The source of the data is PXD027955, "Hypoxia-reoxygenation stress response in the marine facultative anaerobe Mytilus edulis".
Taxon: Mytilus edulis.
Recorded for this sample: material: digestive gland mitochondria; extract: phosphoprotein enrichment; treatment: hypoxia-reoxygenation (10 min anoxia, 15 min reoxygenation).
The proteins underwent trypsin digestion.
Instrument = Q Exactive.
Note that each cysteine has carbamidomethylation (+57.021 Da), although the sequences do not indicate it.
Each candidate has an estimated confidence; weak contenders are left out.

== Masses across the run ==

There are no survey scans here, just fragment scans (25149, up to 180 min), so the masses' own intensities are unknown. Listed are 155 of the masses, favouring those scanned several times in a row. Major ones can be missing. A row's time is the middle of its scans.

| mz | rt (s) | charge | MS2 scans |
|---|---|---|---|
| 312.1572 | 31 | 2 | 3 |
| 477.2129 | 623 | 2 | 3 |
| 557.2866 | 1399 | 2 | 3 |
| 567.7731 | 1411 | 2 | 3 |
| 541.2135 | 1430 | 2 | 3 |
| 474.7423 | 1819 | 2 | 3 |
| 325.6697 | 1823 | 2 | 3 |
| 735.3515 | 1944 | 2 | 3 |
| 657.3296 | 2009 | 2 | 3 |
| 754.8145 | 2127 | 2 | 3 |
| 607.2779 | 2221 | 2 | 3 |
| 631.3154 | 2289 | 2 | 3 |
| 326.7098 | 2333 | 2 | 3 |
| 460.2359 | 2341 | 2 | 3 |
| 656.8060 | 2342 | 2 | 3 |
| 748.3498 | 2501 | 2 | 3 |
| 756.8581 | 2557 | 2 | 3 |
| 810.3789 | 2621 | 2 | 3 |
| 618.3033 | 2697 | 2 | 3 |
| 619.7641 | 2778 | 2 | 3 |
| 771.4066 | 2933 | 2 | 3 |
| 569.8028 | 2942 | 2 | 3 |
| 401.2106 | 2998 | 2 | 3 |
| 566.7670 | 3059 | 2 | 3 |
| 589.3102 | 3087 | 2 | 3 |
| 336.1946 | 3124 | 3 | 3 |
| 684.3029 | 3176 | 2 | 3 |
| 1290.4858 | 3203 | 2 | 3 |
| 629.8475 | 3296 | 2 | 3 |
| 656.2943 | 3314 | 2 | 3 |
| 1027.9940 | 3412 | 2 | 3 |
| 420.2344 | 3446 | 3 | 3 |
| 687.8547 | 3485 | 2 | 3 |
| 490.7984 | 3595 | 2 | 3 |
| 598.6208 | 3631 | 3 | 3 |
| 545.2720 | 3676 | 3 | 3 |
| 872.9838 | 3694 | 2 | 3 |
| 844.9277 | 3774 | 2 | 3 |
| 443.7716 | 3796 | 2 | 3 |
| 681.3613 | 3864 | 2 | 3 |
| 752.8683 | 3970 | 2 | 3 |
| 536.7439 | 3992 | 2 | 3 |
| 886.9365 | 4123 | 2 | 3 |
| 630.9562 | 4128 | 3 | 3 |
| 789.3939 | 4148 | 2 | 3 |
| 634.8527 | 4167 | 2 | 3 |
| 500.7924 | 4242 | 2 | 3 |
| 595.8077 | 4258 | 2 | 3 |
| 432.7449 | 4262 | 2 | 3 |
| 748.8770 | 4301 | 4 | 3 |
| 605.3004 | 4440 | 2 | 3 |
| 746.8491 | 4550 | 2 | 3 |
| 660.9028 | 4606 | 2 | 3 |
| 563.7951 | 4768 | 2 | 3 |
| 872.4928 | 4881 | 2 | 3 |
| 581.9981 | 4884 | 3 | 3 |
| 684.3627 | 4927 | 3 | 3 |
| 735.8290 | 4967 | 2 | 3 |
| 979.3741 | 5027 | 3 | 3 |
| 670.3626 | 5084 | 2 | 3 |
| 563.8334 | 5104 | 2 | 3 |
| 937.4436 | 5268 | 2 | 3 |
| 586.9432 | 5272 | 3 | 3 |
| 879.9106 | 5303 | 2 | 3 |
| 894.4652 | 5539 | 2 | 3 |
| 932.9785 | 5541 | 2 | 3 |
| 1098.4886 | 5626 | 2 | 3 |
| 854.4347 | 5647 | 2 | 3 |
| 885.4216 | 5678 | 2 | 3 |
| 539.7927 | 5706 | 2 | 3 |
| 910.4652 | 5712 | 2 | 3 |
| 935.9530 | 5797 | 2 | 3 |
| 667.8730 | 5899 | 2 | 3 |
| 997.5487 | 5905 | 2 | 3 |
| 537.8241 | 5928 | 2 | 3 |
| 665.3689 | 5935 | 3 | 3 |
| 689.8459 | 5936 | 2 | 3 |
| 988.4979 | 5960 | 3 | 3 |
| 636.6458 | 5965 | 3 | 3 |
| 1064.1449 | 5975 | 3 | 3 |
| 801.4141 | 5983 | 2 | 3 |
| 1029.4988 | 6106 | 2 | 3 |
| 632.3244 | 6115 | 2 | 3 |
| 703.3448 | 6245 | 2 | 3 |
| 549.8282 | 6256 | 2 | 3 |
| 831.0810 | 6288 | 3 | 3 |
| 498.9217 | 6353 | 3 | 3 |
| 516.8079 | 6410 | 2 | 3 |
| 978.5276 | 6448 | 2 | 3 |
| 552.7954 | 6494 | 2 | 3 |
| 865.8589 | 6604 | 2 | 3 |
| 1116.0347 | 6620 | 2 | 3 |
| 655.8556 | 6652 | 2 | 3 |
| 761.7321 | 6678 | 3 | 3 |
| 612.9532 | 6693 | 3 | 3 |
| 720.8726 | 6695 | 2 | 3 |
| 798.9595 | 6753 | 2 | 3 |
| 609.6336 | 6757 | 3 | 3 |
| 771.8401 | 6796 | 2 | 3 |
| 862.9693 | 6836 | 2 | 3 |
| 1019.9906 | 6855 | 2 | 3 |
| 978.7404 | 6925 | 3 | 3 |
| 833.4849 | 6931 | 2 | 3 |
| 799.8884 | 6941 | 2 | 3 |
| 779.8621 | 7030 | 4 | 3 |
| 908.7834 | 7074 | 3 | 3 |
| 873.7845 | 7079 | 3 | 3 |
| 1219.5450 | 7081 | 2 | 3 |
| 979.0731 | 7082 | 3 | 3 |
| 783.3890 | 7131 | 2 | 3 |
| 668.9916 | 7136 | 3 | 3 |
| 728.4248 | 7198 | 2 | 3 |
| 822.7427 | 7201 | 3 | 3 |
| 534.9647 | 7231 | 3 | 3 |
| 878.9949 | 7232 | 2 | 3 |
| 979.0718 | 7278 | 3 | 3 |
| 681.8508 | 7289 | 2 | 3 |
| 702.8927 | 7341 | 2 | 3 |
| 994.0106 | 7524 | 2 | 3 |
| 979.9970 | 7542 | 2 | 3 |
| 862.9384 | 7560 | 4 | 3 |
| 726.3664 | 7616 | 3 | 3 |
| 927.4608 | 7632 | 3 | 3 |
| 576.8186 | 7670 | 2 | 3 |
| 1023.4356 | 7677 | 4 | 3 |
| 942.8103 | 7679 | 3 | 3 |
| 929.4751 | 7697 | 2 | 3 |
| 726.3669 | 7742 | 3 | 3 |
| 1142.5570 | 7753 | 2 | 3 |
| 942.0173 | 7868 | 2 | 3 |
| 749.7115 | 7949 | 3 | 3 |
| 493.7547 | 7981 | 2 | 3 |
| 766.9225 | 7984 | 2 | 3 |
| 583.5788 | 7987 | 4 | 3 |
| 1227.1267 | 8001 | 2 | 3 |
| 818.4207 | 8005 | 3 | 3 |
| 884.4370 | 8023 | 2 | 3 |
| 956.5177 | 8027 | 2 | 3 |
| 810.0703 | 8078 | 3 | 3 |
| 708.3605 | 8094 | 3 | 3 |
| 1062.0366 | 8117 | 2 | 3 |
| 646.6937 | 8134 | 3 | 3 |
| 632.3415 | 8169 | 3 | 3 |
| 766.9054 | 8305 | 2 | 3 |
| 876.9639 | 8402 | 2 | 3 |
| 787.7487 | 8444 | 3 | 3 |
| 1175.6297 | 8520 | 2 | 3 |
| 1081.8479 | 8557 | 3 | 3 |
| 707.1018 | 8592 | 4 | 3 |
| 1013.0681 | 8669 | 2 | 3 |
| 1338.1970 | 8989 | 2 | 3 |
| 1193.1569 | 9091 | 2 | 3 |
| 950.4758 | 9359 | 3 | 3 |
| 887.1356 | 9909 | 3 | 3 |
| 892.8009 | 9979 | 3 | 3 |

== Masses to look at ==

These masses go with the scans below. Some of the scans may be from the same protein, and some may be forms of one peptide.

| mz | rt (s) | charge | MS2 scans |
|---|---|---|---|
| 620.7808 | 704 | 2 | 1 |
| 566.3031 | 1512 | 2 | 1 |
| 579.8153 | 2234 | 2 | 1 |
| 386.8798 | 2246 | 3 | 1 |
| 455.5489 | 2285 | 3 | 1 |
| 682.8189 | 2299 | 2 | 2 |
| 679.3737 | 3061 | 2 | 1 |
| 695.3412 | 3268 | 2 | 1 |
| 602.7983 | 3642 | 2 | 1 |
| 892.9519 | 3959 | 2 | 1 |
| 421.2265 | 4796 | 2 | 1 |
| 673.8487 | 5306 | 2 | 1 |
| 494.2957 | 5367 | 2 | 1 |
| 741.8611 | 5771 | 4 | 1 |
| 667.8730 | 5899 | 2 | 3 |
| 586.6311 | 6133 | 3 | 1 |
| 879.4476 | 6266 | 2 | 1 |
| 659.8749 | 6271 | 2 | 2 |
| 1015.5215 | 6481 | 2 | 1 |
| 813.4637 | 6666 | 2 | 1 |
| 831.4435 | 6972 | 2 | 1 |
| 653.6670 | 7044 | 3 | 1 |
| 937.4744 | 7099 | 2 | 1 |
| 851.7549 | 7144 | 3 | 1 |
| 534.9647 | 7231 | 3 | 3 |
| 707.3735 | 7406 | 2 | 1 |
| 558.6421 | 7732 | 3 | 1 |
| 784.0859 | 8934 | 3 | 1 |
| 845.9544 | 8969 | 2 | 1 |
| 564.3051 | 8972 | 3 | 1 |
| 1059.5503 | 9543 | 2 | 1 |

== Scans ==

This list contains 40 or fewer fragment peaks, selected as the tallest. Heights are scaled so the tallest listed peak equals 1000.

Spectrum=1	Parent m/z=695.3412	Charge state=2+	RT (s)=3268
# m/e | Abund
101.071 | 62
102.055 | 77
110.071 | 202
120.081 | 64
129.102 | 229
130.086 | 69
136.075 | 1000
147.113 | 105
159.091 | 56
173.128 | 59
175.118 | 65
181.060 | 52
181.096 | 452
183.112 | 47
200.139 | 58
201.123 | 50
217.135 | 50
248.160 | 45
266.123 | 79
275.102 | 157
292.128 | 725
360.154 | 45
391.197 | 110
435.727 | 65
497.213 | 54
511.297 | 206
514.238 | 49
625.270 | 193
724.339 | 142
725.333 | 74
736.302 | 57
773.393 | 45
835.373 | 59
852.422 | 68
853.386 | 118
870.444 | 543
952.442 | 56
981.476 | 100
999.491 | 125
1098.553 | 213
Interpretation: YQVEPFDHQVK (confidence 99%)
Peaks accounted for:
| m/z | ion |
|---|---|
| 101.071 | imm Q |
| 102.055 | imm E |
| 110.071 | imm H |
| 120.081 | imm F |
| 129.102 | y1-H2O |
| 130.086 | y1-NH3 |
| 136.075 | imm Y |
| 147.113 | y1 |
| 266.123 | internal HQ |
| 275.102 | b2-NH3 |
| 292.128 | b2 |
| 360.154 | internal PFD |
| 391.197 | b3 |
| 435.727 | y7++ |
| 497.213 | internal PFDH |
| 511.297 | y4 |
| 625.270 | internal PFDHQ |
| 724.339 | internal PFDHQV |
| 773.393 | y6 |
| 870.444 | y7 |
| 981.476 | y8-H2O |
| 999.491 | y8 |
| 1098.553 | y9 |

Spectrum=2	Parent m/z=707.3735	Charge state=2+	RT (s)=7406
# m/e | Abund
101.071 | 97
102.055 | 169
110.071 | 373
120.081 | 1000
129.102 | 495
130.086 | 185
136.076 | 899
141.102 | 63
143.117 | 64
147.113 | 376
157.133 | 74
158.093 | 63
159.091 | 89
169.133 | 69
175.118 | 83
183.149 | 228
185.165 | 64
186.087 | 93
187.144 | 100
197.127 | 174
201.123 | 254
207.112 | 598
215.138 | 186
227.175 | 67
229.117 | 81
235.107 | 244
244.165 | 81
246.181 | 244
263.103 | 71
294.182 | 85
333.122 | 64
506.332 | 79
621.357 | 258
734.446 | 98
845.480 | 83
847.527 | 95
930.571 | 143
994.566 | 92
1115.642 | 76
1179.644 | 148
Interpretation: AYGQM(ox)LLDFIVK (confidence 99%)
Peaks accounted for:
| m/z | ion |
|---|---|
| 101.071 | imm Q |
| 120.081 | imm F |
| 129.102 | y1-H2O |
| 130.086 | y1-NH3 |
| 136.076 | imm Y |
| 147.113 | y1 |
| 158.093 | internal GQ-CO |
| 186.087 | internal GQ |
| 201.123 | internal LD-CO |
| 207.112 | a2 |
| 227.175 | internal LL |
| 229.117 | internal LD |
| 235.107 | b2 |
| 246.181 | y2 |
| 263.103 | internal DF |
| 333.122 | internal GQM(ox) |
| 506.332 | y4 |
| 621.357 | y5 |
| 734.446 | y6 |
| 847.527 | y7 |
| 994.566 | y8 |
| 1115.642 | y10-CH4SO |
| 1179.644 | y10 |

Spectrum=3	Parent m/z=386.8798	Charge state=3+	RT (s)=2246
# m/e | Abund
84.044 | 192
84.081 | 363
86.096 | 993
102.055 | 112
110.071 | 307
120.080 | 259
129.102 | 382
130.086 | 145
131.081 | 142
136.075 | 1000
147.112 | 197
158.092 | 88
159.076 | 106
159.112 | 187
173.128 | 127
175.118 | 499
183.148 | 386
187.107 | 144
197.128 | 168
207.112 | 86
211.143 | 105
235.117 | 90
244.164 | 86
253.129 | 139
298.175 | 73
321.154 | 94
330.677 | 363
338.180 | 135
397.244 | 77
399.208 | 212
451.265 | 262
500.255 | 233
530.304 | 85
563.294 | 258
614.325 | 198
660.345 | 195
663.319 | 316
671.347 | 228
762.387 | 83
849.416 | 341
Interpretation: VPISVYTSHR (confidence 99%)
Peaks accounted for:
| m/z | ion |
|---|---|
| 86.096 | imm L/I |
| 110.071 | imm H |
| 136.075 | imm Y |
| 158.092 | y1-NH3 |
| 159.112 | internal SV-CO |
| 175.118 | y1 |
| 183.148 | internal PI-CO |
| 187.107 | internal SV |
| 197.128 | b2 |
| 211.143 | internal PI |
| 298.175 | internal PIS |
| 397.244 | b4 |
| 399.208 | y3 |
| 500.255 | y4 |
| 663.319 | y5 |
| 762.387 | y6 |
| 849.416 | y7 |

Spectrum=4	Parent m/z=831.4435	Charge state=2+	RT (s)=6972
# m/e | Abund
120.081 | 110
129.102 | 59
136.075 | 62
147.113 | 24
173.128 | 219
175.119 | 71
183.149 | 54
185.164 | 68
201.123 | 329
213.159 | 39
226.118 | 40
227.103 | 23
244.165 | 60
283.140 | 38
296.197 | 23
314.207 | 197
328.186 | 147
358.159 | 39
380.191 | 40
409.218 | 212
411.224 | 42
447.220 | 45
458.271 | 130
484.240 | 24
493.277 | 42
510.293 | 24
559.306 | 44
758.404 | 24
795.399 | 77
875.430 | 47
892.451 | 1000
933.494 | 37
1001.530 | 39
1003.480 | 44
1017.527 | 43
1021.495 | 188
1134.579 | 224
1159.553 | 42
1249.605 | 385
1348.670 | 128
Interpretation: SILVDLEPGTLDYAR (confidence 99%)
Peaks accounted for:
| m/z | ion |
|---|---|
| 136.075 | imm Y |
| 173.128 | a2 |
| 175.119 | y1 |
| 185.164 | internal LV-CO |
| 201.123 | b2 |
| 213.159 | internal LV |
| 227.103 | internal EP |
| 296.197 | b3-H2O |
| 314.207 | b3 |
| 328.186 | internal LVD |
| 358.159 | internal DLE |
| 409.218 | y3 |
| 484.240 | internal PGTLD |
| 510.293 | b5-H2O |
| 795.399 | y7 |
| 875.430 | y8-NH3 |
| 892.451 | y8 |
| 1003.480 | y9-H2O |
| 1021.495 | y9 |
| 1134.579 | y10 |
| 1249.605 | y11 |
| 1348.670 | y12 |

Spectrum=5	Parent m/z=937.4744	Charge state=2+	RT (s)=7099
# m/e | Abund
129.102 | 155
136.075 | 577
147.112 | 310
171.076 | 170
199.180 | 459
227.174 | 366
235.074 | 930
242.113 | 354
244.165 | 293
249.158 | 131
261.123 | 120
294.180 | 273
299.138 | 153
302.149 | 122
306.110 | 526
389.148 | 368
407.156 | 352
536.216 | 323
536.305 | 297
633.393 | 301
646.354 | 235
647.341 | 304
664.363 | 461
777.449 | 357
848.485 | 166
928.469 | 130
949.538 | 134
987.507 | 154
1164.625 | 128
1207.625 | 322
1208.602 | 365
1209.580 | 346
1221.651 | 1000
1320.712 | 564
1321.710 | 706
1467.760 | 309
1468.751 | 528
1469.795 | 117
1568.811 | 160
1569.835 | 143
Interpretation: M(ox)SATFVGNTTAIQELFK (confidence 95%)
Peaks accounted for:
| m/z | ion |
|---|---|
| 129.102 | y1-H2O |
| 147.112 | y1 |
| 171.076 | b2-CH4SO |
| 235.074 | b2 |
| 242.113 | b3-CH4SO |
| 294.180 | y2 |
| 306.110 | b3 |
| 389.148 | b4-H2O |
| 407.156 | b4 |
| 536.216 | b5-H2O |
| 536.305 | y4 |
| 646.354 | y5-H2O |
| 647.341 | y5-NH3 |
| 664.363 | y5 |
| 777.449 | y6 |
| 848.485 | y7 |
| 928.469 | parent-H2O++ |
| 949.538 | y8 |
| 1164.625 | y10 |
| 1221.651 | y11 |
| 1320.712 | y12 |
| 1321.710 | y12 isotope |
| 1467.760 | y13 |
| 1468.751 | y13 isotope |
| 1568.811 | y14 |

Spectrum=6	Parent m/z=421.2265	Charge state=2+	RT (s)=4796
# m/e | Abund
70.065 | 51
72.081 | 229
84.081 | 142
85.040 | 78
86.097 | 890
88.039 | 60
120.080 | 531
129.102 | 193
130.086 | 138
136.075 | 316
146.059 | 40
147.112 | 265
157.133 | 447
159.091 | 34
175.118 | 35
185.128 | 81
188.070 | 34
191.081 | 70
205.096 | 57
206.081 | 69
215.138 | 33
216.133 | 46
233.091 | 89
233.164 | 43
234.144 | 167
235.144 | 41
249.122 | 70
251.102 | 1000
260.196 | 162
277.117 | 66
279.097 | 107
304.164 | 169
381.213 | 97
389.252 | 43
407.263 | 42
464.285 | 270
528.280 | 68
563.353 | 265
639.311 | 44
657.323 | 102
Interpretation: ALEFFSK (confidence 98%)
Peaks accounted for:
| m/z | ion |
|---|---|
| 84.081 | imm K-NH3 |
| 86.097 | imm L/I |
| 120.080 | imm F |
| 129.102 | y1-H2O |
| 130.086 | y1-NH3 |
| 147.112 | y1 |
| 157.133 | a2 |
| 185.128 | b2 |
| 216.133 | y2-H2O |
| 234.144 | y2 |
| 249.122 | internal EF-CO |
| 277.117 | internal EF |
| 381.213 | y3 |
| 528.280 | y4 |
| 639.311 | y5-H2O |
| 657.323 | y5 |

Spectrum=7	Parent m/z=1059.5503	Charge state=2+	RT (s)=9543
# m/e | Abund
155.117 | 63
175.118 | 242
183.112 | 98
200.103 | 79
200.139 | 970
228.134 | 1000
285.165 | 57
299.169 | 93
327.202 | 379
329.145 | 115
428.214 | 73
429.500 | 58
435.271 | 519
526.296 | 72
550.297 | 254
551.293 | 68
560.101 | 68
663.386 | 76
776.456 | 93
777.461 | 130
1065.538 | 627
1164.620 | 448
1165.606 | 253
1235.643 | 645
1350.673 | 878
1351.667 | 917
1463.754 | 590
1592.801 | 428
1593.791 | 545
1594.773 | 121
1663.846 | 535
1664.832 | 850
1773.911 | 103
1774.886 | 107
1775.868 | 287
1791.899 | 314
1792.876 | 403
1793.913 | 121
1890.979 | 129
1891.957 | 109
Interpretation: NIVQAEIDAVCELIDFLR (confidence 99%)
Peaks accounted for:
| m/z | ion |
|---|---|
| 175.118 | y1 |
| 200.103 | internal QA |
| 200.139 | a2 |
| 228.134 | b2 |
| 299.169 | internal VQA |
| 327.202 | b3 |
| 329.145 | internal QAE |
| 428.214 | internal VQAE |
| 435.271 | y3 |
| 526.296 | b5 |
| 550.297 | y4 |
| 663.386 | y5 |
| 776.456 | y6 |
| 1065.538 | y8 |
| 1164.620 | y9 |
| 1235.643 | y10 |
| 1350.673 | y11 |
| 1351.667 | y11 isotope |
| 1463.754 | y12 |
| 1592.801 | y13 |
| 1593.791 | y13 isotope |
| 1663.846 | y14 |
| 1774.886 | y15-NH3 |
| 1791.899 | y15 |
| 1890.979 | y16 |

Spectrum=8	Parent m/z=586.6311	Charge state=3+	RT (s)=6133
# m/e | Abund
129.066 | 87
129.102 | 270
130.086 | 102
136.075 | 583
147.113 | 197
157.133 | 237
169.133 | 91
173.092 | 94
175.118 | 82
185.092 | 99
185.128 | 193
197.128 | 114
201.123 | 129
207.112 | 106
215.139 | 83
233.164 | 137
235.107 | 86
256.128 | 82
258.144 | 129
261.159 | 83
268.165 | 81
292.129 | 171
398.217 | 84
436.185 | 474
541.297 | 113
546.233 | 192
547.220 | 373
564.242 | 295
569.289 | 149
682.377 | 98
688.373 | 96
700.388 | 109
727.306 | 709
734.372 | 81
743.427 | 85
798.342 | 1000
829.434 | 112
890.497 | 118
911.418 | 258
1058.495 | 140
Interpretation: IALTTAEFLAYQCEK (confidence 99%)
Peaks accounted for:
| m/z | ion |
|---|---|
| 129.102 | y1-H2O |
| 130.086 | y1-NH3 |
| 136.075 | imm Y |
| 147.113 | y1 |
| 157.133 | a2 |
| 173.092 | internal TA |
| 185.128 | b2 |
| 197.128 | internal LT-H2O |
| 207.112 | internal AY-CO |
| 215.139 | internal LT |
| 233.164 | internal FL-CO |
| 235.107 | internal AY |
| 258.144 | y2-H2O |
| 261.159 | internal FL |
| 292.129 | internal YQ |
| 436.185 | y3 |
| 546.233 | y4-H2O |
| 547.220 | y4-NH3 |
| 564.242 | y4 |
| 682.377 | b7-H2O |
| 700.388 | b7 |
| 727.306 | y5 |
| 798.342 | y6 |
| 911.418 | y7 |
| 1058.495 | y8 |

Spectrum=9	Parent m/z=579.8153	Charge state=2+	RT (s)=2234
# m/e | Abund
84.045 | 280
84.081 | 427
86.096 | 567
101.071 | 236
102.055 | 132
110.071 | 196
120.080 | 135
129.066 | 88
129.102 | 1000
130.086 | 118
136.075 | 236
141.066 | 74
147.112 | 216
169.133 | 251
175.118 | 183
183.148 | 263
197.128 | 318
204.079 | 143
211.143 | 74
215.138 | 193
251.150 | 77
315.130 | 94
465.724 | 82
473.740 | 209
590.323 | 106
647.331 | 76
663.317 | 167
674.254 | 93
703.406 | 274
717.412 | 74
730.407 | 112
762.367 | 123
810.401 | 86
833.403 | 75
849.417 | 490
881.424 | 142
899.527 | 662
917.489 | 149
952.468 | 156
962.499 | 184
The same neutral mass as scan 3, in a different charge state and at about the same time. The peaks in common include scan 3's b2, y1, y5 and y7.
Interpretation: VPISVYTSHR (confidence 90%)
Peaks accounted for:
| m/z | ion |
|---|---|
| 86.096 | imm L/I |
| 110.071 | imm H |
| 136.075 | imm Y |
| 169.133 | a2 |
| 175.118 | y1 |
| 197.128 | b2 |
| 663.317 | y5 |
| 849.417 | y7 |
| 962.499 | y8 |

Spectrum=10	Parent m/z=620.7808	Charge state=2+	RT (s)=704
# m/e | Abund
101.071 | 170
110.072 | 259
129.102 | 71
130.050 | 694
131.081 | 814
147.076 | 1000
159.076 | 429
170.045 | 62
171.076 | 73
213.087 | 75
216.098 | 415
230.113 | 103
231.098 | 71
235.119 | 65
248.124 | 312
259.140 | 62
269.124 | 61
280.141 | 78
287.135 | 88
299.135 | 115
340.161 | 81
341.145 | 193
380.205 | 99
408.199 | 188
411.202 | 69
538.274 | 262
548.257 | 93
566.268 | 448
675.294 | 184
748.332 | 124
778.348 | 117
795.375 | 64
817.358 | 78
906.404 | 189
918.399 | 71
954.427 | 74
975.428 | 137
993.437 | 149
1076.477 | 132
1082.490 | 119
Interpretation: SAGAAAHPDQSTQ (confidence 99%)
Peaks accounted for:
| m/z | ion |
|---|---|
| 101.071 | imm Q |
| 110.072 | imm H |
| 130.050 | y1-NH3 |
| 131.081 | a2 |
| 147.076 | y1 |
| 159.076 | b2 |
| 213.087 | internal PD |
| 216.098 | b3 |
| 230.113 | y2-H2O |
| 231.098 | y2-NH3 |
| 235.119 | internal HP |
| 248.124 | y2 |
| 259.140 | a4 |
| 269.124 | b4-H2O |
| 280.141 | internal AAH |
| 287.135 | b4 |
| 340.161 | b5-H2O |
| 341.145 | internal PDQ |
| 411.202 | b6-H2O |
| 538.274 | a7 |
| 548.257 | b7-H2O |
| 566.268 | b7 |
| 675.294 | y6 |
| 778.348 | b9 |
| 906.404 | b10 |
| 954.427 | y9 |
| 975.428 | b11-H2O |
| 993.437 | b11 |
| 1076.477 | b12-H2O |
| 1082.490 | y11 |

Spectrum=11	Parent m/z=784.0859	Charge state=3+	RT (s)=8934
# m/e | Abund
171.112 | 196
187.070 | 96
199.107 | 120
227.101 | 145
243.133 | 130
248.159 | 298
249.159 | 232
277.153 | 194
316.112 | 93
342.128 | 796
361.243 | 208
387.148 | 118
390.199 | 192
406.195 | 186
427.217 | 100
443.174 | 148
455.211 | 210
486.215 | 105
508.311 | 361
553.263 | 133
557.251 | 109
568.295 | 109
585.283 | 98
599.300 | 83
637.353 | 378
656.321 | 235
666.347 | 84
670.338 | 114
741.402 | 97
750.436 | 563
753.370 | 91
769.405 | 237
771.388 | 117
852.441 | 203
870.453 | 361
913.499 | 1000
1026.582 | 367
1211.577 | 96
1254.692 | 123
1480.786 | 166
Interpretation: AVVGEEALTPEDLLYLEFLTK (confidence 99%)
Peaks accounted for:
| m/z | ion |
|---|---|
| 171.112 | b2 |
| 187.070 | internal GE |
| 199.107 | internal TP |
| 227.101 | internal PE |
| 243.133 | internal LE |
| 248.159 | y2 |
| 249.159 | internal LY-CO |
| 277.153 | internal LY |
| 316.112 | internal GEE |
| 342.128 | internal PED |
| 361.243 | y3 |
| 387.148 | internal GEEA |
| 390.199 | internal LEF |
| 406.195 | internal YLE |
| 443.174 | internal TPED |
| 455.211 | internal PEDL |
| 508.311 | y4 |
| 553.263 | internal YLEF |
| 568.295 | internal PEDLL |
| 585.283 | b6 |
| 637.353 | y5 |
| 656.321 | b7 |
| 750.436 | y6 |
| 769.405 | b8 |
| 852.441 | b9-H2O |
| 870.453 | b9 |
| 913.499 | y7 |
| 1026.582 | y8 |
| 1211.577 | b12 |
| 1254.692 | y10 |
| 1480.786 | y12 |

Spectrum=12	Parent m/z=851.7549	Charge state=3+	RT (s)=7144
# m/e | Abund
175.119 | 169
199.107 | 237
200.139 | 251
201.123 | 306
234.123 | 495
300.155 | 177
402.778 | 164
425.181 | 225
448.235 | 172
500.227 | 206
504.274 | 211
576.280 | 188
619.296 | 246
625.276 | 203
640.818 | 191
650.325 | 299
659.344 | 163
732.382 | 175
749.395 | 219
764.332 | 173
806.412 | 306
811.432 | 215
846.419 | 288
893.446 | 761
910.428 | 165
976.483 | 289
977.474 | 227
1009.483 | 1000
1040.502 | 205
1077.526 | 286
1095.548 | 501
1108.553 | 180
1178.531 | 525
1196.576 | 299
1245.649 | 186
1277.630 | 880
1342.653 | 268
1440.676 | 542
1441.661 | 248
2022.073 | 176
Interpretation: TPTYGDLNHLVSLTM(ox)SGVTTCLR with an M+1 precursor (confidence 90%)
Peaks accounted for:
| m/z | ion |
|---|---|
| 175.119 | y1 |
| 199.107 | b2 |
| 300.155 | b3 |
| 448.235 | y3 |
| 500.227 | b9++ |
| 619.296 | y11-NH3++ |
| 640.818 | b12-H2O++ |
| 650.325 | y5 |
| 732.382 | y6-NH3 |
| 749.395 | y6 |
| 806.412 | y7 |
| 893.446 | y8 |
| 976.483 | y9-CH4SO |
| 1077.526 | y10-CH4SO |

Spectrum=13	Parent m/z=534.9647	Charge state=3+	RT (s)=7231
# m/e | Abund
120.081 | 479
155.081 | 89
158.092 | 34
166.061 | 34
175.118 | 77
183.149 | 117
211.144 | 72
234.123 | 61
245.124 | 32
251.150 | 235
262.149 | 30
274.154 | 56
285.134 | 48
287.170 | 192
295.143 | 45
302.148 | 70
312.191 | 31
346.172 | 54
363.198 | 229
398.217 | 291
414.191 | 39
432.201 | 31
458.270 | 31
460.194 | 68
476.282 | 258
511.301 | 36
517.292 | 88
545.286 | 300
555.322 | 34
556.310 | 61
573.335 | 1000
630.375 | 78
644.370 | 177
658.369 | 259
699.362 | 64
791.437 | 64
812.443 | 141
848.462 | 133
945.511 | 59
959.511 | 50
Interpretation: LHFFIPGFAPLTSR (confidence 99%)
Peaks accounted for:
| m/z | ion |
|---|---|
| 120.081 | imm F |
| 155.081 | internal PG |
| 158.092 | y1-NH3 |
| 175.118 | y1 |
| 183.149 | internal IP-CO |
| 211.144 | internal IP |
| 245.124 | y2-NH3 |
| 251.150 | b2 |
| 262.149 | y2 |
| 285.134 | internal HF |
| 287.170 | y5++ |
| 295.143 | internal FF |
| 302.148 | internal PGF |
| 312.191 | internal PLT |
| 346.172 | y3-NH3 |
| 363.198 | y3 |
| 398.217 | b3 |
| 432.201 | internal HFF |
| 458.270 | y4-H2O |
| 476.282 | y4 |
| 517.292 | a4 |
| 545.286 | b4 |
| 555.322 | y5-H2O |
| 556.310 | y5-NH3 |
| 573.335 | y5 |
| 630.375 | a5 |
| 644.370 | y6 |
| 658.369 | b5 |
| 791.437 | y7 |
| 812.443 | b7 |
| 848.462 | y8 |
| 945.511 | y9 |
| 959.511 | b8 |

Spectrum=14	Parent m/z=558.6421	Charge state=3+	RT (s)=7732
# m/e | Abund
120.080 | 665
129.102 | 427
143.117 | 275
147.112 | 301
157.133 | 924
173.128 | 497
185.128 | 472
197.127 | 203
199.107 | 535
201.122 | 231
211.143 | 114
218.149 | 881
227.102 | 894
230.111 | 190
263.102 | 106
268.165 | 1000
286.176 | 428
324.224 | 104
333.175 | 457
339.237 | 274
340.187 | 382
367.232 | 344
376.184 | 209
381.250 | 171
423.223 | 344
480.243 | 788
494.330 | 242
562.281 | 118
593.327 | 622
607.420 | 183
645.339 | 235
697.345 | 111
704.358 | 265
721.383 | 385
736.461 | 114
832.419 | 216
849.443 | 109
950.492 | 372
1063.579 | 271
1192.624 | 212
Interpretation: ALTVPELTQQIFDAK (confidence 99%)
Peaks accounted for:
| m/z | ion |
|---|---|
| 120.080 | imm F |
| 129.102 | y1-H2O |
| 147.112 | y1 |
| 157.133 | a2 |
| 185.128 | b2 |
| 197.127 | internal VP |
| 199.107 | internal PE-CO |
| 201.122 | y2-NH3 |
| 218.149 | y2 |
| 227.102 | internal PE |
| 230.111 | internal TQ |
| 263.102 | internal FD |
| 268.165 | b3-H2O |
| 286.176 | b3 |
| 333.175 | y3 |
| 340.187 | internal PEL |
| 367.232 | b4-H2O |
| 376.184 | internal IFD |
| 480.243 | y4 |
| 593.327 | y5 |
| 645.339 | y11++ |
| 697.345 | internal PELTQQ |
| 704.358 | y6-NH3 |
| 721.383 | y6 |
| 832.419 | y7-NH3 |
| 849.443 | y7 |
| 950.492 | y8 |
| 1063.579 | y9 |
| 1192.624 | y10 |

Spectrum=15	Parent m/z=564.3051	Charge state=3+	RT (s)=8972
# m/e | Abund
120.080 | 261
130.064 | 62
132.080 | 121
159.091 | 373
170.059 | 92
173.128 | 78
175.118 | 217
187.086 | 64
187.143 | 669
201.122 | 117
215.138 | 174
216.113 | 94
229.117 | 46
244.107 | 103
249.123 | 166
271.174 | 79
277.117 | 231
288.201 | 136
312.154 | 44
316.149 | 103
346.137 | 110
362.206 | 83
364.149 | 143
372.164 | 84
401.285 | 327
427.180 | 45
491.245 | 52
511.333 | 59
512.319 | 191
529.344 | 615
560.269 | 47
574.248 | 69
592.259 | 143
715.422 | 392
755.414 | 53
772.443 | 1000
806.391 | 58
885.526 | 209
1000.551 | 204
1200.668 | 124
Interpretation: TIFESLDIGWQLLR (confidence 90%)
Peaks accounted for:
| m/z | ion |
|---|---|
| 120.080 | imm F |
| 159.091 | imm W |
| 173.128 | internal SL-CO |
| 175.118 | y1 |
| 187.143 | a2 |
| 201.122 | internal SL |
| 215.138 | b2 |
| 216.113 | internal GW-CO |
| 229.117 | internal LD |
| 244.107 | internal GW |
| 249.123 | internal FE-CO |
| 271.174 | y2-NH3 |
| 277.117 | internal FE |
| 288.201 | y2 |
| 316.149 | internal SLD |
| 346.137 | internal FES-H2O |
| 362.206 | b3 |
| 364.149 | internal FES |
| 372.164 | internal GWQ |
| 401.285 | y3 |
| 491.245 | b4 |
| 511.333 | y4-H2O |
| 512.319 | y4-NH3 |
| 529.344 | y4 |
| 560.269 | b5-H2O |
| 715.422 | y5 |
| 755.414 | y6-NH3 |
| 772.443 | y6 |
| 806.391 | b7 |
| 885.526 | y7 |
| 1000.551 | y8 |
| 1200.668 | y10 |

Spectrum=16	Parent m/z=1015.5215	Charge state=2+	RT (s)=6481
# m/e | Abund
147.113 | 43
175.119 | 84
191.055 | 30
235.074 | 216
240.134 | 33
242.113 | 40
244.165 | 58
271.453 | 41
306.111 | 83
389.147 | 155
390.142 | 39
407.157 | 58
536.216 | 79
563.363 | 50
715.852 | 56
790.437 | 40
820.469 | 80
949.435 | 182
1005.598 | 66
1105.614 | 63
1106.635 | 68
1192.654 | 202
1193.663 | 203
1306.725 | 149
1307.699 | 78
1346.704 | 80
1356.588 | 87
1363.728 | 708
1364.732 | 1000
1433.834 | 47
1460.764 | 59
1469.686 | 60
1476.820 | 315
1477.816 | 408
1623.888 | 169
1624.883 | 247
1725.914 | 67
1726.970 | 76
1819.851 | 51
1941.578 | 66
Interpretation: M(ox)SATFIGNSTAIQELFKR (confidence 50%) / M(ox)SATFIGNSTAIQEIFKR (confidence 50%)
The I/L forms fit the peaks equally well.
Peaks accounted for, assuming the first:
| m/z | ion |
|---|---|
| 175.119 | y1 |
| 235.074 | b2 |
| 242.113 | b3-CH4SO |
| 306.111 | b3 |
| 389.147 | b4-H2O |
| 407.157 | b4 |
| 536.216 | b5-H2O |
| 563.363 | y4 |
| 820.469 | y6 |
| 1192.654 | y10 |
| 1193.663 | y10 isotope |
| 1306.725 | y11 |
| 1346.704 | y12-NH3 |
| 1363.728 | y12 |
| 1364.732 | y12 isotope |
| 1476.820 | y13 |
| 1477.816 | y13 isotope |
| 1623.888 | y14 |
| 1624.883 | y14 isotope |

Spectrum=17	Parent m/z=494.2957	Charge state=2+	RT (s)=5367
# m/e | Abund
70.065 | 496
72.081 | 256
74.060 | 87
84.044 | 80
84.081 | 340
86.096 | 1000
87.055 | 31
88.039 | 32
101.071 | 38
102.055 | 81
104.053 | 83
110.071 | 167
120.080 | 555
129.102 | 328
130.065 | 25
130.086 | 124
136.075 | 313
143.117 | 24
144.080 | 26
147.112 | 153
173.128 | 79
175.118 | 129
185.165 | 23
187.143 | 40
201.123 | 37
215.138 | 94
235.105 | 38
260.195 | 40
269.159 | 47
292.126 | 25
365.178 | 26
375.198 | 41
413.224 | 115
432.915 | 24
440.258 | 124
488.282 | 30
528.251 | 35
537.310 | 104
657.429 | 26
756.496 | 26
Interpretation: no peptide assigned

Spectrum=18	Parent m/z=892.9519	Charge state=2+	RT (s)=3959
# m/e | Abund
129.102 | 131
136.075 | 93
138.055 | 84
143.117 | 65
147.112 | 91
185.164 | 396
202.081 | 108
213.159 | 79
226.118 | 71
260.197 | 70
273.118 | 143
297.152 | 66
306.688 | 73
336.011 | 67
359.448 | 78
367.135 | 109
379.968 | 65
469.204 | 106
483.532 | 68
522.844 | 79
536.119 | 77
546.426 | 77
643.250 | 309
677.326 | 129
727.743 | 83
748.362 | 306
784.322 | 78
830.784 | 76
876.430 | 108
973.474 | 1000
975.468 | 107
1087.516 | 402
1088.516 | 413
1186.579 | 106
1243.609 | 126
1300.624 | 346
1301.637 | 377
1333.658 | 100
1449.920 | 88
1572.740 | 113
Interpretation: VISNAGGVNPQACADALK (confidence 99%)
Peaks accounted for:
| m/z | ion |
|---|---|
| 129.102 | y1-H2O |
| 147.112 | y1 |
| 185.164 | a2 |
| 202.081 | internal SN |
| 213.159 | b2 |
| 226.118 | internal PQ |
| 260.197 | y2 |
| 273.118 | internal SNA |
| 297.152 | internal PQA |
| 643.250 | internal PQACAD |
| 677.326 | y6 |
| 748.362 | y7 |
| 876.430 | y8 |
| 973.474 | y9 |
| 1087.516 | y10 |
| 1088.516 | y10 isotope |
| 1186.579 | y11 |
| 1243.609 | y12 |
| 1300.624 | y13 |
| 1301.637 | y13 isotope |
| 1572.740 | y16 |

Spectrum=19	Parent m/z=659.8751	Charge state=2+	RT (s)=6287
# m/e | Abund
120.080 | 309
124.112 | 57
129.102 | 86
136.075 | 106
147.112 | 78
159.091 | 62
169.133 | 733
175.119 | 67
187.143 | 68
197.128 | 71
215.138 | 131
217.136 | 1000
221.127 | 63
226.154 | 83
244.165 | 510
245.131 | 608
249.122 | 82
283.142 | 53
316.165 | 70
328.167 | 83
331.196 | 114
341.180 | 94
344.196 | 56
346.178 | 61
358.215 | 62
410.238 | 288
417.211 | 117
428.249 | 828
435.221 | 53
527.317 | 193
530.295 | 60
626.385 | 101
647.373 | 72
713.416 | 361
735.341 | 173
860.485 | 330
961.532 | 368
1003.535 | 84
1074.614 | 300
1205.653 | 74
Interpretation: IMLTFSVVPSPK (confidence 99%)
Peaks accounted for:
| m/z | ion |
|---|---|
| 120.080 | imm F |
| 129.102 | y1-H2O |
| 147.112 | y1 |
| 169.133 | internal VP-CO |
| 187.143 | internal LT-CO |
| 197.128 | internal VP |
| 215.138 | internal LT |
| 217.136 | a2 |
| 221.127 | internal TF-CO |
| 226.154 | y2-H2O |
| 244.165 | y2 |
| 245.131 | b2 |
| 249.122 | internal TF |
| 328.167 | internal MLT-H2O |
| 331.196 | y3 |
| 346.178 | internal MLT |
| 358.215 | b3 |
| 410.238 | y4-H2O |
| 428.249 | y4 |
| 435.221 | internal TFSV |
| 527.317 | y5 |
| 626.385 | y6 |
| 713.416 | y7 |
| 860.485 | y8 |
| 961.532 | y9 |
| 1074.614 | y10 |
| 1205.653 | y11 |

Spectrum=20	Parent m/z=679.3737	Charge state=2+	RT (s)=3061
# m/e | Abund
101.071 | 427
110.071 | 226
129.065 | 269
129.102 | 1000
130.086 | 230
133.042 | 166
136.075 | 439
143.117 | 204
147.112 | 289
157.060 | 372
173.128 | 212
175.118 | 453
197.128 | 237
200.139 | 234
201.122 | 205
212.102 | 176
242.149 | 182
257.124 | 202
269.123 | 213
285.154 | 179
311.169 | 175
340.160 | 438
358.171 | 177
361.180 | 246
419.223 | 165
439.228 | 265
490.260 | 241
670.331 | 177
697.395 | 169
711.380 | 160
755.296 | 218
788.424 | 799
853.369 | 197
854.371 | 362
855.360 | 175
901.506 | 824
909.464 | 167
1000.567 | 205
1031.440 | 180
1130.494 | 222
Interpretation: AGQTVIGLQAGTNK (confidence 99%)
Peaks accounted for:
| m/z | ion |
|---|---|
| 101.071 | a2 |
| 129.065 | b2 |
| 129.102 | y1-H2O |
| 130.086 | y1-NH3 |
| 147.112 | y1 |
| 257.124 | b3 |
| 340.160 | b4-H2O |
| 358.171 | b4 |
| 419.223 | y4 |
| 439.228 | b5-H2O |
| 490.260 | y5 |
| 788.424 | y8 |
| 901.506 | y9 |
| 1000.567 | y10 |

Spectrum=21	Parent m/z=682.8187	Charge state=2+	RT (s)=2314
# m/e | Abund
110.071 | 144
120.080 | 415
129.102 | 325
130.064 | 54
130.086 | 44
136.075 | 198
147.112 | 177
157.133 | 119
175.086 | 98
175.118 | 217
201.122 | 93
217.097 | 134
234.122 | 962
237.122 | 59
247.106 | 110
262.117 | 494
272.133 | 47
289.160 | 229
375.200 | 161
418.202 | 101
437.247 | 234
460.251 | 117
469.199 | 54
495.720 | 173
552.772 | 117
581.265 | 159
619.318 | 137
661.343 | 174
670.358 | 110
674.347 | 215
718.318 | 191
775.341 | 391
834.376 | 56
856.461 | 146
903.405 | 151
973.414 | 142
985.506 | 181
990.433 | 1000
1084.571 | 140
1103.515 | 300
Interpretation: NFISQGHYENR (confidence 99%)
Peaks accounted for:
| m/z | ion |
|---|---|
| 110.071 | imm H |
| 120.080 | imm F |
| 136.075 | imm Y |
| 175.118 | y1 |
| 201.122 | internal IS |
| 234.122 | a2 |
| 262.117 | b2 |
| 272.133 | y2-NH3 |
| 289.160 | y2 |
| 375.200 | b3 |
| 418.202 | y3 |
| 495.720 | y8++ |
| 581.265 | y4 |
| 718.318 | y5 |
| 775.341 | y6 |
| 903.405 | y7 |
| 973.414 | y8-NH3 |
| 990.433 | y8 |
| 1103.515 | y9 |

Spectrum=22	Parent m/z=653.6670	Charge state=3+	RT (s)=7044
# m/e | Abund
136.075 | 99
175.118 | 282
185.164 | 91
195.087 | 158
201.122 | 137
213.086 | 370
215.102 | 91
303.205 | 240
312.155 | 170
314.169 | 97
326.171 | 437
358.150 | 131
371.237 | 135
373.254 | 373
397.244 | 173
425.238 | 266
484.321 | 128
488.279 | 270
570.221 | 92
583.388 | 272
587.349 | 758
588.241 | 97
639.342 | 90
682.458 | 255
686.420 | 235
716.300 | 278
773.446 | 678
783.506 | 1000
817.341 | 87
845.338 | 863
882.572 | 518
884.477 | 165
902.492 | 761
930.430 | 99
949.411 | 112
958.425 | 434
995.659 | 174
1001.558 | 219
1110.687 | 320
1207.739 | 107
Interpretation: GHYTEGAELVESVVDVVR (confidence 99%)
Peaks accounted for:
| m/z | ion |
|---|---|
| 136.075 | imm Y |
| 175.118 | y1 |
| 195.087 | b2 |
| 215.102 | internal VD |
| 314.169 | internal AEL |
| 358.150 | b3 |
| 373.254 | y3 |
| 488.279 | y4 |
| 570.221 | b5-H2O |
| 587.349 | y5 |
| 588.241 | b5 |
| 686.420 | y6 |
| 716.300 | b7 |
| 773.446 | y7 |
| 817.341 | a8 |
| 845.338 | b8 |
| 884.477 | y8-H2O |
| 902.492 | y8 |
| 930.430 | a9 |
| 958.425 | b9 |
| 1001.558 | y9 |
Likely also present: VPDLVTVVLPVR (2+, m/z 653.91): b3 312.155, y3 371.237, b4 425.238, y4 484.321, y5 583.388, y6 682.458, y7 783.506, y8 882.572, y9 995.659, y10 1110.687, y11 1207.739

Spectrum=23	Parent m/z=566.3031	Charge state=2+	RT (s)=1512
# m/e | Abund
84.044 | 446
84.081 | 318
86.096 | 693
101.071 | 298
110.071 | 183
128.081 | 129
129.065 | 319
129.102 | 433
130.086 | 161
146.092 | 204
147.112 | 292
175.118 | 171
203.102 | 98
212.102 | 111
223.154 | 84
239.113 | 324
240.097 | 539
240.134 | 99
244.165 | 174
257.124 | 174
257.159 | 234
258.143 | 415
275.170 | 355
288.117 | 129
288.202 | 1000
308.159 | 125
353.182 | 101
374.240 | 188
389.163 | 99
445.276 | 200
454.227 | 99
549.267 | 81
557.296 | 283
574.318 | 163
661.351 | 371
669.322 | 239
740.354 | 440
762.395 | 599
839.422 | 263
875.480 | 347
Interpretation: QQLTSEAVQK (confidence 99%)
Peaks accounted for:
| m/z | ion |
|---|---|
| 84.044 | imm E-H2O |
| 84.081 | imm K-NH3 |
| 86.096 | imm L/I |
| 101.071 | a1 |
| 129.102 | y1-H2O |
| 130.086 | y1-NH3 |
| 147.112 | y1 |
| 239.113 | b2-H2O |
| 240.097 | b2-NH3 |
| 257.124 | b2 |
| 257.159 | y2-H2O |
| 258.143 | y2-NH3 |
| 275.170 | y2 |
| 288.117 | internal SEA |
| 353.182 | b3-NH3 |
| 374.240 | y3 |
| 389.163 | internal TSEA |
| 445.276 | y4 |
| 454.227 | b4-NH3 |
| 557.296 | parent-H2O++ |
| 574.318 | y5 |
| 661.351 | y6 |
| 669.322 | b6-H2O |
| 740.354 | b7-H2O |
| 762.395 | y7 |
| 839.422 | b8-H2O |
| 875.480 | y8 |

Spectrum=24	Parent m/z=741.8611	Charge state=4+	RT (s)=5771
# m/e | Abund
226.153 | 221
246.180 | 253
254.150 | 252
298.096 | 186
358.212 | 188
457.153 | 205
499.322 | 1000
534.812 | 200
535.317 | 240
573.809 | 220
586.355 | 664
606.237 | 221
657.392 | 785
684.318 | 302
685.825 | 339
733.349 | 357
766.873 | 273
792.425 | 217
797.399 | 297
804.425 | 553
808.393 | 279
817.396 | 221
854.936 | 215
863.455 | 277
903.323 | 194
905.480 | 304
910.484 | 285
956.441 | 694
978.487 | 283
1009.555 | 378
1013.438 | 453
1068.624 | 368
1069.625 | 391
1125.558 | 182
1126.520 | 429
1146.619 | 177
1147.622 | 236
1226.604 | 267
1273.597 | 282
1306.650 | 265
Interpretation: KPDDEVILVHCPETYDFTM(ox)ASPGVVK with an M+1 precursor (confidence 99%)
Peaks accounted for:
| m/z | ion |
|---|---|
| 226.153 | b2 |
| 246.180 | y2 |
| 254.150 | internal PGV |
| 298.096 | internal HC |
| 457.153 | internal PDDE |
| 499.322 | y5 |
| 573.809 | b10++ |
| 586.355 | y6 |
| 606.237 | internal PETYD |
| 657.392 | y7 |
| 684.318 | b6 |
| 766.873 | b13++ |
| 797.399 | b7 |
| 804.425 | y8 |
| 808.393 | b14-H2O++ |
| 817.396 | b14++ |
| 905.480 | y9 |
| 910.484 | b8 |
| 956.441 | b16++ |
| 1009.555 | b9 |
| 1146.619 | b10 |
| 1147.622 | b10 isotope |
| 1306.650 | b11 |

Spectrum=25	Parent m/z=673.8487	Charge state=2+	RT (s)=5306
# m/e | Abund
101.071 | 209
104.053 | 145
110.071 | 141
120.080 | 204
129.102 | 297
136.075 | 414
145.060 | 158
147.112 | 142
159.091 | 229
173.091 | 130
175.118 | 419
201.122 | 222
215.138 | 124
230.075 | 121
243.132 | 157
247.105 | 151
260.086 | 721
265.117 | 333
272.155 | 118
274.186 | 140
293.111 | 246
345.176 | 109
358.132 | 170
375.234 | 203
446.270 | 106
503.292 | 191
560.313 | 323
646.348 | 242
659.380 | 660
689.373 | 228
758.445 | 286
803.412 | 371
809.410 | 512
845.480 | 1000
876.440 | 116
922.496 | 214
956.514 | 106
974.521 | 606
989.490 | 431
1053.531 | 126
Interpretation: SGDLESVVNGTIR (confidence 99%)
Peaks accounted for:
| m/z | ion |
|---|---|
| 145.060 | b2 |
| 175.118 | y1 |
| 215.138 | internal TI |
| 243.132 | internal LE |
| 260.086 | b3 |
| 446.270 | y4 |
| 560.313 | y5 |
| 659.380 | y6 |
| 758.445 | y7 |
| 845.480 | y8 |
| 956.514 | y9-H2O |
| 974.521 | y9 |
Likely also present: NDQWNWQSIR (2+, m/z 673.81): b2 230.075, b3 358.132, y3 375.234, y4 503.292, y5 689.373, y6 803.412, y7 989.490

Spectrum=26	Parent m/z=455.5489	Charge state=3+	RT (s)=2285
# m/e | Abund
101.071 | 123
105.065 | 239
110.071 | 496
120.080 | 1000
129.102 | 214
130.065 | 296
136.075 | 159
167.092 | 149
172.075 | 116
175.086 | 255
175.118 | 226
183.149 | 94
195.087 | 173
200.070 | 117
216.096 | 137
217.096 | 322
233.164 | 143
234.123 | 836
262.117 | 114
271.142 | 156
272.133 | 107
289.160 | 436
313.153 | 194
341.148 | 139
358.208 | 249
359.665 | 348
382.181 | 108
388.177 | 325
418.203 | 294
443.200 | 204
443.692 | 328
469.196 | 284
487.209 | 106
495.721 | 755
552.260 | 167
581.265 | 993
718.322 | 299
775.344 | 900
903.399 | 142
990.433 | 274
The same neutral mass as scan 21, at another charge and at about the same time. The peaks in common include that scan's y2, y3, y4, y5, y6, y7, y8 and y8++.
Interpretation: NFISQGHYENR (confidence 99%)
Peaks accounted for:
| m/z | ion |
|---|---|
| 101.071 | imm Q |
| 110.071 | imm H |
| 120.080 | imm F |
| 136.075 | imm Y |
| 167.092 | internal GH-CO |
| 175.118 | y1 |
| 195.087 | internal GH |
| 216.096 | internal SQ |
| 234.123 | a2 |
| 262.117 | b2 |
| 272.133 | y2-NH3 |
| 289.160 | y2 |
| 359.665 | y5++ |
| 388.177 | y6++ |
| 418.203 | y3 |
| 443.200 | y7-H2O++ |
| 443.692 | y7-NH3++ |
| 487.209 | y8-NH3++ |
| 495.721 | y8++ |
| 552.260 | y9++ |
| 581.265 | y4 |
| 718.322 | y5 |
| 775.344 | y6 |
| 903.399 | y7 |
| 990.433 | y8 |

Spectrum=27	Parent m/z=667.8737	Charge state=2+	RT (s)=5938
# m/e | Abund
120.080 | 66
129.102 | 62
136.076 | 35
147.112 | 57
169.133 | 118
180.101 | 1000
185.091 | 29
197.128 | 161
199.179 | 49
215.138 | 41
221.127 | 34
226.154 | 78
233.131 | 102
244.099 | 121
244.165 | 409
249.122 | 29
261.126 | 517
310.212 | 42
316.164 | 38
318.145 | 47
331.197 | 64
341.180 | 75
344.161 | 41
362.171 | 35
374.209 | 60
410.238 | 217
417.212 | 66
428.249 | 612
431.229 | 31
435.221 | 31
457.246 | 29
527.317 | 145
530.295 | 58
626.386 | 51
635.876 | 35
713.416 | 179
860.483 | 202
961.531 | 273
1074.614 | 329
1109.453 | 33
Against scan 19, this peptide measures about 16.00 Da heavier. Shared peaks include that scan's y3, y4, y5, y6, y7, y8, y9 and y10. Moved by the same mass: scan 19's b2 to 261.126, b3 to 374.209.
Interpretation: IM(ox)LTFSVVPSPK (confidence 99%)
Peaks accounted for:
| m/z | ion |
|---|---|
| 120.080 | imm F |
| 129.102 | y1-H2O |
| 147.112 | y1 |
| 185.091 | internal PS |
| 197.128 | b2-CH4SO |
| 215.138 | internal LT |
| 221.127 | internal TF-CO |
| 226.154 | y2-H2O |
| 233.131 | a2 |
| 244.165 | y2 |
| 249.122 | internal TF |
| 261.126 | b2 |
| 310.212 | b3-CH4SO |
| 331.197 | y3 |
| 344.161 | internal M(ox)LT-H2O |
| 362.171 | internal M(ox)LT |
| 374.209 | b3 |
| 410.238 | y4-H2O |
| 428.249 | y4 |
| 435.221 | internal TFSV |
| 457.246 | b4-H2O |
| 527.317 | y5 |
| 626.386 | y6 |
| 635.876 | parent-CH4SO++ |
| 713.416 | y7 |
| 860.483 | y8 |
| 961.531 | y9 |
| 1074.614 | y10 |

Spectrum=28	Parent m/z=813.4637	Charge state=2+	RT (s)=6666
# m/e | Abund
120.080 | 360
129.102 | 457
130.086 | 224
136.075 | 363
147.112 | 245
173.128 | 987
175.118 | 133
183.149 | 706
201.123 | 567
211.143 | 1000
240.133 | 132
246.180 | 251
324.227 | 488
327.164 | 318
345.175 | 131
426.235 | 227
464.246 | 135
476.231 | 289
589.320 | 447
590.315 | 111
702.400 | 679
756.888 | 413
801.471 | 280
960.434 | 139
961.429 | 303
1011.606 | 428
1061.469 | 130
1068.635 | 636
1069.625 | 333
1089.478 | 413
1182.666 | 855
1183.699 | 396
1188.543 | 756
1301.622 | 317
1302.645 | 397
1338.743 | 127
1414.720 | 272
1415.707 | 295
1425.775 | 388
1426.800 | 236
Interpretation: TVSGVNGPLVILDDVK (confidence 90%)
Peaks accounted for:
| m/z | ion |
|---|---|
| 129.102 | y1-H2O |
| 130.086 | y1-NH3 |
| 147.112 | y1 |
| 173.128 | a2 |
| 183.149 | internal PL-CO |
| 201.123 | b2 |
| 211.143 | internal PL |
| 246.180 | y2 |
| 327.164 | b4-H2O |
| 345.175 | b4 |
| 426.235 | b5-H2O |
| 476.231 | y4 |
| 589.320 | y5 |
| 702.400 | y6 |
| 801.471 | y7 |
| 1011.606 | y9 |
| 1068.635 | y10 |
| 1182.666 | y11 |
| 1338.743 | y13 |
| 1425.775 | y14 |

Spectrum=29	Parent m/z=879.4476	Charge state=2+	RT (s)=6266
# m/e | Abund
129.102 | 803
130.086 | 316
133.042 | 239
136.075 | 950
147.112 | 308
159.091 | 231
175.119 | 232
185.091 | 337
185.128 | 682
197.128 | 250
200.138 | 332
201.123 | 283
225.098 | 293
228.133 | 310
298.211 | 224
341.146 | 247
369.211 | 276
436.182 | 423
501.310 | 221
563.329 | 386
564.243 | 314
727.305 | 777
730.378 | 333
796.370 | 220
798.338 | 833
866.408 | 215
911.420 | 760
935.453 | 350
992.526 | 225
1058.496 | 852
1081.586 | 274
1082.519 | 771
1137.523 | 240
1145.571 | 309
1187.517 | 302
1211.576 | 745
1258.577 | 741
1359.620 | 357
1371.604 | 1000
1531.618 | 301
The same neutral mass as scan 8, in a different charge state, but 2 min later. The peaks in common include scan 8's b2, y1, y3, y4, y5, y6, y7 and y8.
Interpretation: IALTTAEFLAYQCEK (confidence 90%)
Peaks accounted for:
| m/z | ion |
|---|---|
| 129.102 | y1-H2O |
| 130.086 | y1-NH3 |
| 133.042 | imm C(cam) |
| 136.075 | imm Y |
| 147.112 | y1 |
| 185.128 | b2 |
| 298.211 | b3 |
| 436.182 | y3 |
| 564.243 | y4 |
| 727.305 | y5 |
| 798.338 | y6 |
| 911.420 | y7 |
| 1058.496 | y8 |
| 1258.577 | y10 |
| 1359.620 | y11 |

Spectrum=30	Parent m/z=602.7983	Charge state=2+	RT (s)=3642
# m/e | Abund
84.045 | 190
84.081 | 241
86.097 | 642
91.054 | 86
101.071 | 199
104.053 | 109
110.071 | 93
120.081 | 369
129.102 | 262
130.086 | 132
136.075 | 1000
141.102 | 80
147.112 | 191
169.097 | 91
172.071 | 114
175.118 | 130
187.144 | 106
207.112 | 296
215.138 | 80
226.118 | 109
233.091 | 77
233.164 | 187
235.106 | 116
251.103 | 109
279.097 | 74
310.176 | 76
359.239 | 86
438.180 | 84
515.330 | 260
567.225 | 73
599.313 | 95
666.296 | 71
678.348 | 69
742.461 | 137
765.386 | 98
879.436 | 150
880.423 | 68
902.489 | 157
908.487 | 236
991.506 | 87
Interpretation: GNMCNIGVIAR (confidence 99%)
Peaks accounted for:
| m/z | ion |
|---|---|
| 86.097 | imm L/I |
| 104.053 | imm M |
| 172.071 | b2 |
| 175.118 | y1 |
| 359.239 | y3 |
| 515.330 | y5 |
| 742.461 | y7 |
| 902.489 | y8 |

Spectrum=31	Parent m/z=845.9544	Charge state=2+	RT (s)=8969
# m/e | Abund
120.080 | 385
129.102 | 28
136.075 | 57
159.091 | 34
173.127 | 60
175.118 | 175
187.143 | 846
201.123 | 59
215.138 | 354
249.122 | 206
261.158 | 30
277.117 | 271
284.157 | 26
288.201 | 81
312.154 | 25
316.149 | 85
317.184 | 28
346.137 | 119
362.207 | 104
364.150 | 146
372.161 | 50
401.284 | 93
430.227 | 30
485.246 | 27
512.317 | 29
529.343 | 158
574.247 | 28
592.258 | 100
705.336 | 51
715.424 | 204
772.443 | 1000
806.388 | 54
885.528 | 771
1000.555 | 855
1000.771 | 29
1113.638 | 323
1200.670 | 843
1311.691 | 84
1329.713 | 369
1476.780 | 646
The same neutral mass as scan 15, at another charge and at about the same time. The peaks in common include scan 15's y2, y3, y4, y5, y6, y7, y8 and y10.
Interpretation: TIFESLDIGWQLLR (confidence 90%)
Peaks accounted for:
| m/z | ion |
|---|---|
| 120.080 | imm F |
| 159.091 | imm W |
| 173.127 | internal SL-CO |
| 175.118 | y1 |
| 187.143 | a2 |
| 201.123 | internal SL |
| 215.138 | b2 |
| 249.122 | internal FE-CO |
| 261.158 | internal IF |
| 277.117 | internal FE |
| 288.201 | y2 |
| 316.149 | internal SLD |
| 346.137 | internal FES-H2O |
| 362.207 | b3 |
| 364.150 | internal FES |
| 401.284 | y3 |
| 485.246 | internal IGWQ |
| 512.317 | y4-NH3 |
| 529.343 | y4 |
| 715.424 | y5 |
| 772.443 | y6 |
| 806.388 | b7 |
| 885.528 | y7 |
| 1000.555 | y8 |
| 1113.638 | y9 |
| 1200.670 | y10 |
| 1311.691 | y11-H2O |
| 1329.713 | y11 |
| 1476.780 | y12 |

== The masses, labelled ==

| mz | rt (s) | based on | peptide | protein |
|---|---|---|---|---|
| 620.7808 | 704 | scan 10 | SAGAAAHPDQSTQ | Vacuolar proton pump subunit B (A0A8S3QEM3) |
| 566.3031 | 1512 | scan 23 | QQLTSEAVQK | Uncharacterized protein (A0A8S3RA81) |
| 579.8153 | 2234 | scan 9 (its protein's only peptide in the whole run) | VPISVYTSHR | Lysophospholipid acyltransferase 5 (A0A8S3RNX8) (rests on one peptide) |
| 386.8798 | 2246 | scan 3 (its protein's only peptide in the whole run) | VPISVYTSHR | Lysophospholipid acyltransferase 5 (A0A8S3RNX8) (rests on one peptide) |
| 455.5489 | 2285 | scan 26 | NFISQGHYENR | Vacuolar proton pump subunit B (A0A8S3QEM3) |
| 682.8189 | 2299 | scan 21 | NFISQGHYENR | Vacuolar proton pump subunit B (A0A8S3QEM3) |
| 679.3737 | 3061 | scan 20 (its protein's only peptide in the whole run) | AGQTVIGLQAGTNK | Calponin (A0A8S3Q8M1) (rests on one peptide) |
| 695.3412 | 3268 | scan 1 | YQVEPFDHQVK | Multifunctional fusion protein (A0A8S3R7Q7) |
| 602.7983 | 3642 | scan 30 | GNMCNIGVIAR | Uncharacterized protein (A0A8S3RA81) |
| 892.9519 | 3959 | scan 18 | VISNAGGVNPQACADALK | Uncharacterized protein (A0A8S3RA81) |
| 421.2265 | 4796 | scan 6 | ALEFFSK | Uncharacterized protein (A0A8S3RA81) |
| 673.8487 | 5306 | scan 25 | SGDLESVVNGTIR | Multifunctional fusion protein (A0A8S3R7Q7) |
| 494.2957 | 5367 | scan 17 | not assigned | - |
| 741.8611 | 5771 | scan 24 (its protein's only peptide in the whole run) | KPDDEVILVHCPETYDFTM(ox)ASPGVVK with an M+1 precursor | UspA domain-containing protein (A0A8S3RL47) (rests on one peptide) |
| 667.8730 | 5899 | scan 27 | IM(ox)LTFSVVPSPK | Tubulin beta chain (A0A8S3QW63) |
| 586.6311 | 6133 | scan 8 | IALTTAEFLAYQCEK | Vacuolar proton pump subunit B (A0A8S3QEM3) |
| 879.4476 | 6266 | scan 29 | IALTTAEFLAYQCEK | Vacuolar proton pump subunit B (A0A8S3QEM3) |
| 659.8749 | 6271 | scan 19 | IMLTFSVVPSPK | Tubulin beta chain (A0A8S3QW63) |
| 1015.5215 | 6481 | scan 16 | M(ox)SATFIGNSTAIQELFKR (I or L uncertain) | Tubulin beta chain (A0A8S3QW63) |
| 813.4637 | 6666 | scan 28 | TVSGVNGPLVILDDVK | Vacuolar proton pump subunit B (A0A8S3QEM3) |
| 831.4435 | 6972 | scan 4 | SILVDLEPGTLDYAR | a variant or close relative of Tubulin beta chain (A0A8S3QW63) |
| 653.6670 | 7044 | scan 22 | GHYTEGAELVESVVDVVR | a variant or close relative of Tubulin beta chain (A0A8S3QW63) |
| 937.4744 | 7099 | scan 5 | M(ox)SATFVGNTTAIQELFK | a variant or close relative of Tubulin beta chain (A0A8S3QW63) |
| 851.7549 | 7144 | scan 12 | TPTYGDLNHLVSLTM(ox)SGVTTCLR with an M+1 precursor | a variant or close relative of Tubulin beta chain (A0A8S3QW63) |
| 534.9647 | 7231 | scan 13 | LHFFIPGFAPLTSR | Tubulin beta chain (A0A8S3QW63) |
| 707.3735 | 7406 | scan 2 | AYGQM(ox)LLDFIVK | Uncharacterized protein (A0A8S3RA81) |
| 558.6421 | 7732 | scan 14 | ALTVPELTQQIFDAK | a variant or close relative of Tubulin beta chain (A0A8S3QW63) |
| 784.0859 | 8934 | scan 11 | AVVGEEALTPEDLLYLEFLTK | Vacuolar proton pump subunit B (A0A8S3QEM3) |
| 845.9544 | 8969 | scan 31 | TIFESLDIGWQLLR | Vacuolar proton pump subunit B (A0A8S3QEM3) |
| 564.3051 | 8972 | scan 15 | TIFESLDIGWQLLR | Vacuolar proton pump subunit B (A0A8S3QEM3) |
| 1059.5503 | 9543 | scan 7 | NIVQAEIDAVCELIDFLR | Multifunctional fusion protein (A0A8S3R7Q7) |

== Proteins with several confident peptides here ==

- Scans 1, 7 and 25: 3 peptides of Multifunctional fusion protein (MEDL_18359, A0A8S3R7Q7). These scans cover residues 86-96, 160-177 and 334-346 of its 570 residues.
- Scans 2, 6, 18, 23 and 30: 5 peptides of Uncharacterized protein (MEDL_18128, A0A8S3RA81). These scans cover residues 95-112, 387-393, 491-501, 511-520 and 569-580 of its 593 residues.
- Scans 4, 5, 12, 13, 14, 16, 19, 22 and 27: 8 peptides of Tubulin beta chain (MEDL_13752, A0A8S3QW63) or of its close relatives.
- Scans 8, 10, 11, 15, 21, 26, 28, 29 and 31: 6 peptides of Vacuolar proton pump subunit B (MEDL_8795, A0A8S3QEM3). These scans cover residues 35-50, 264-278, 424-444, 448-472 and 498-510 of its 511 residues.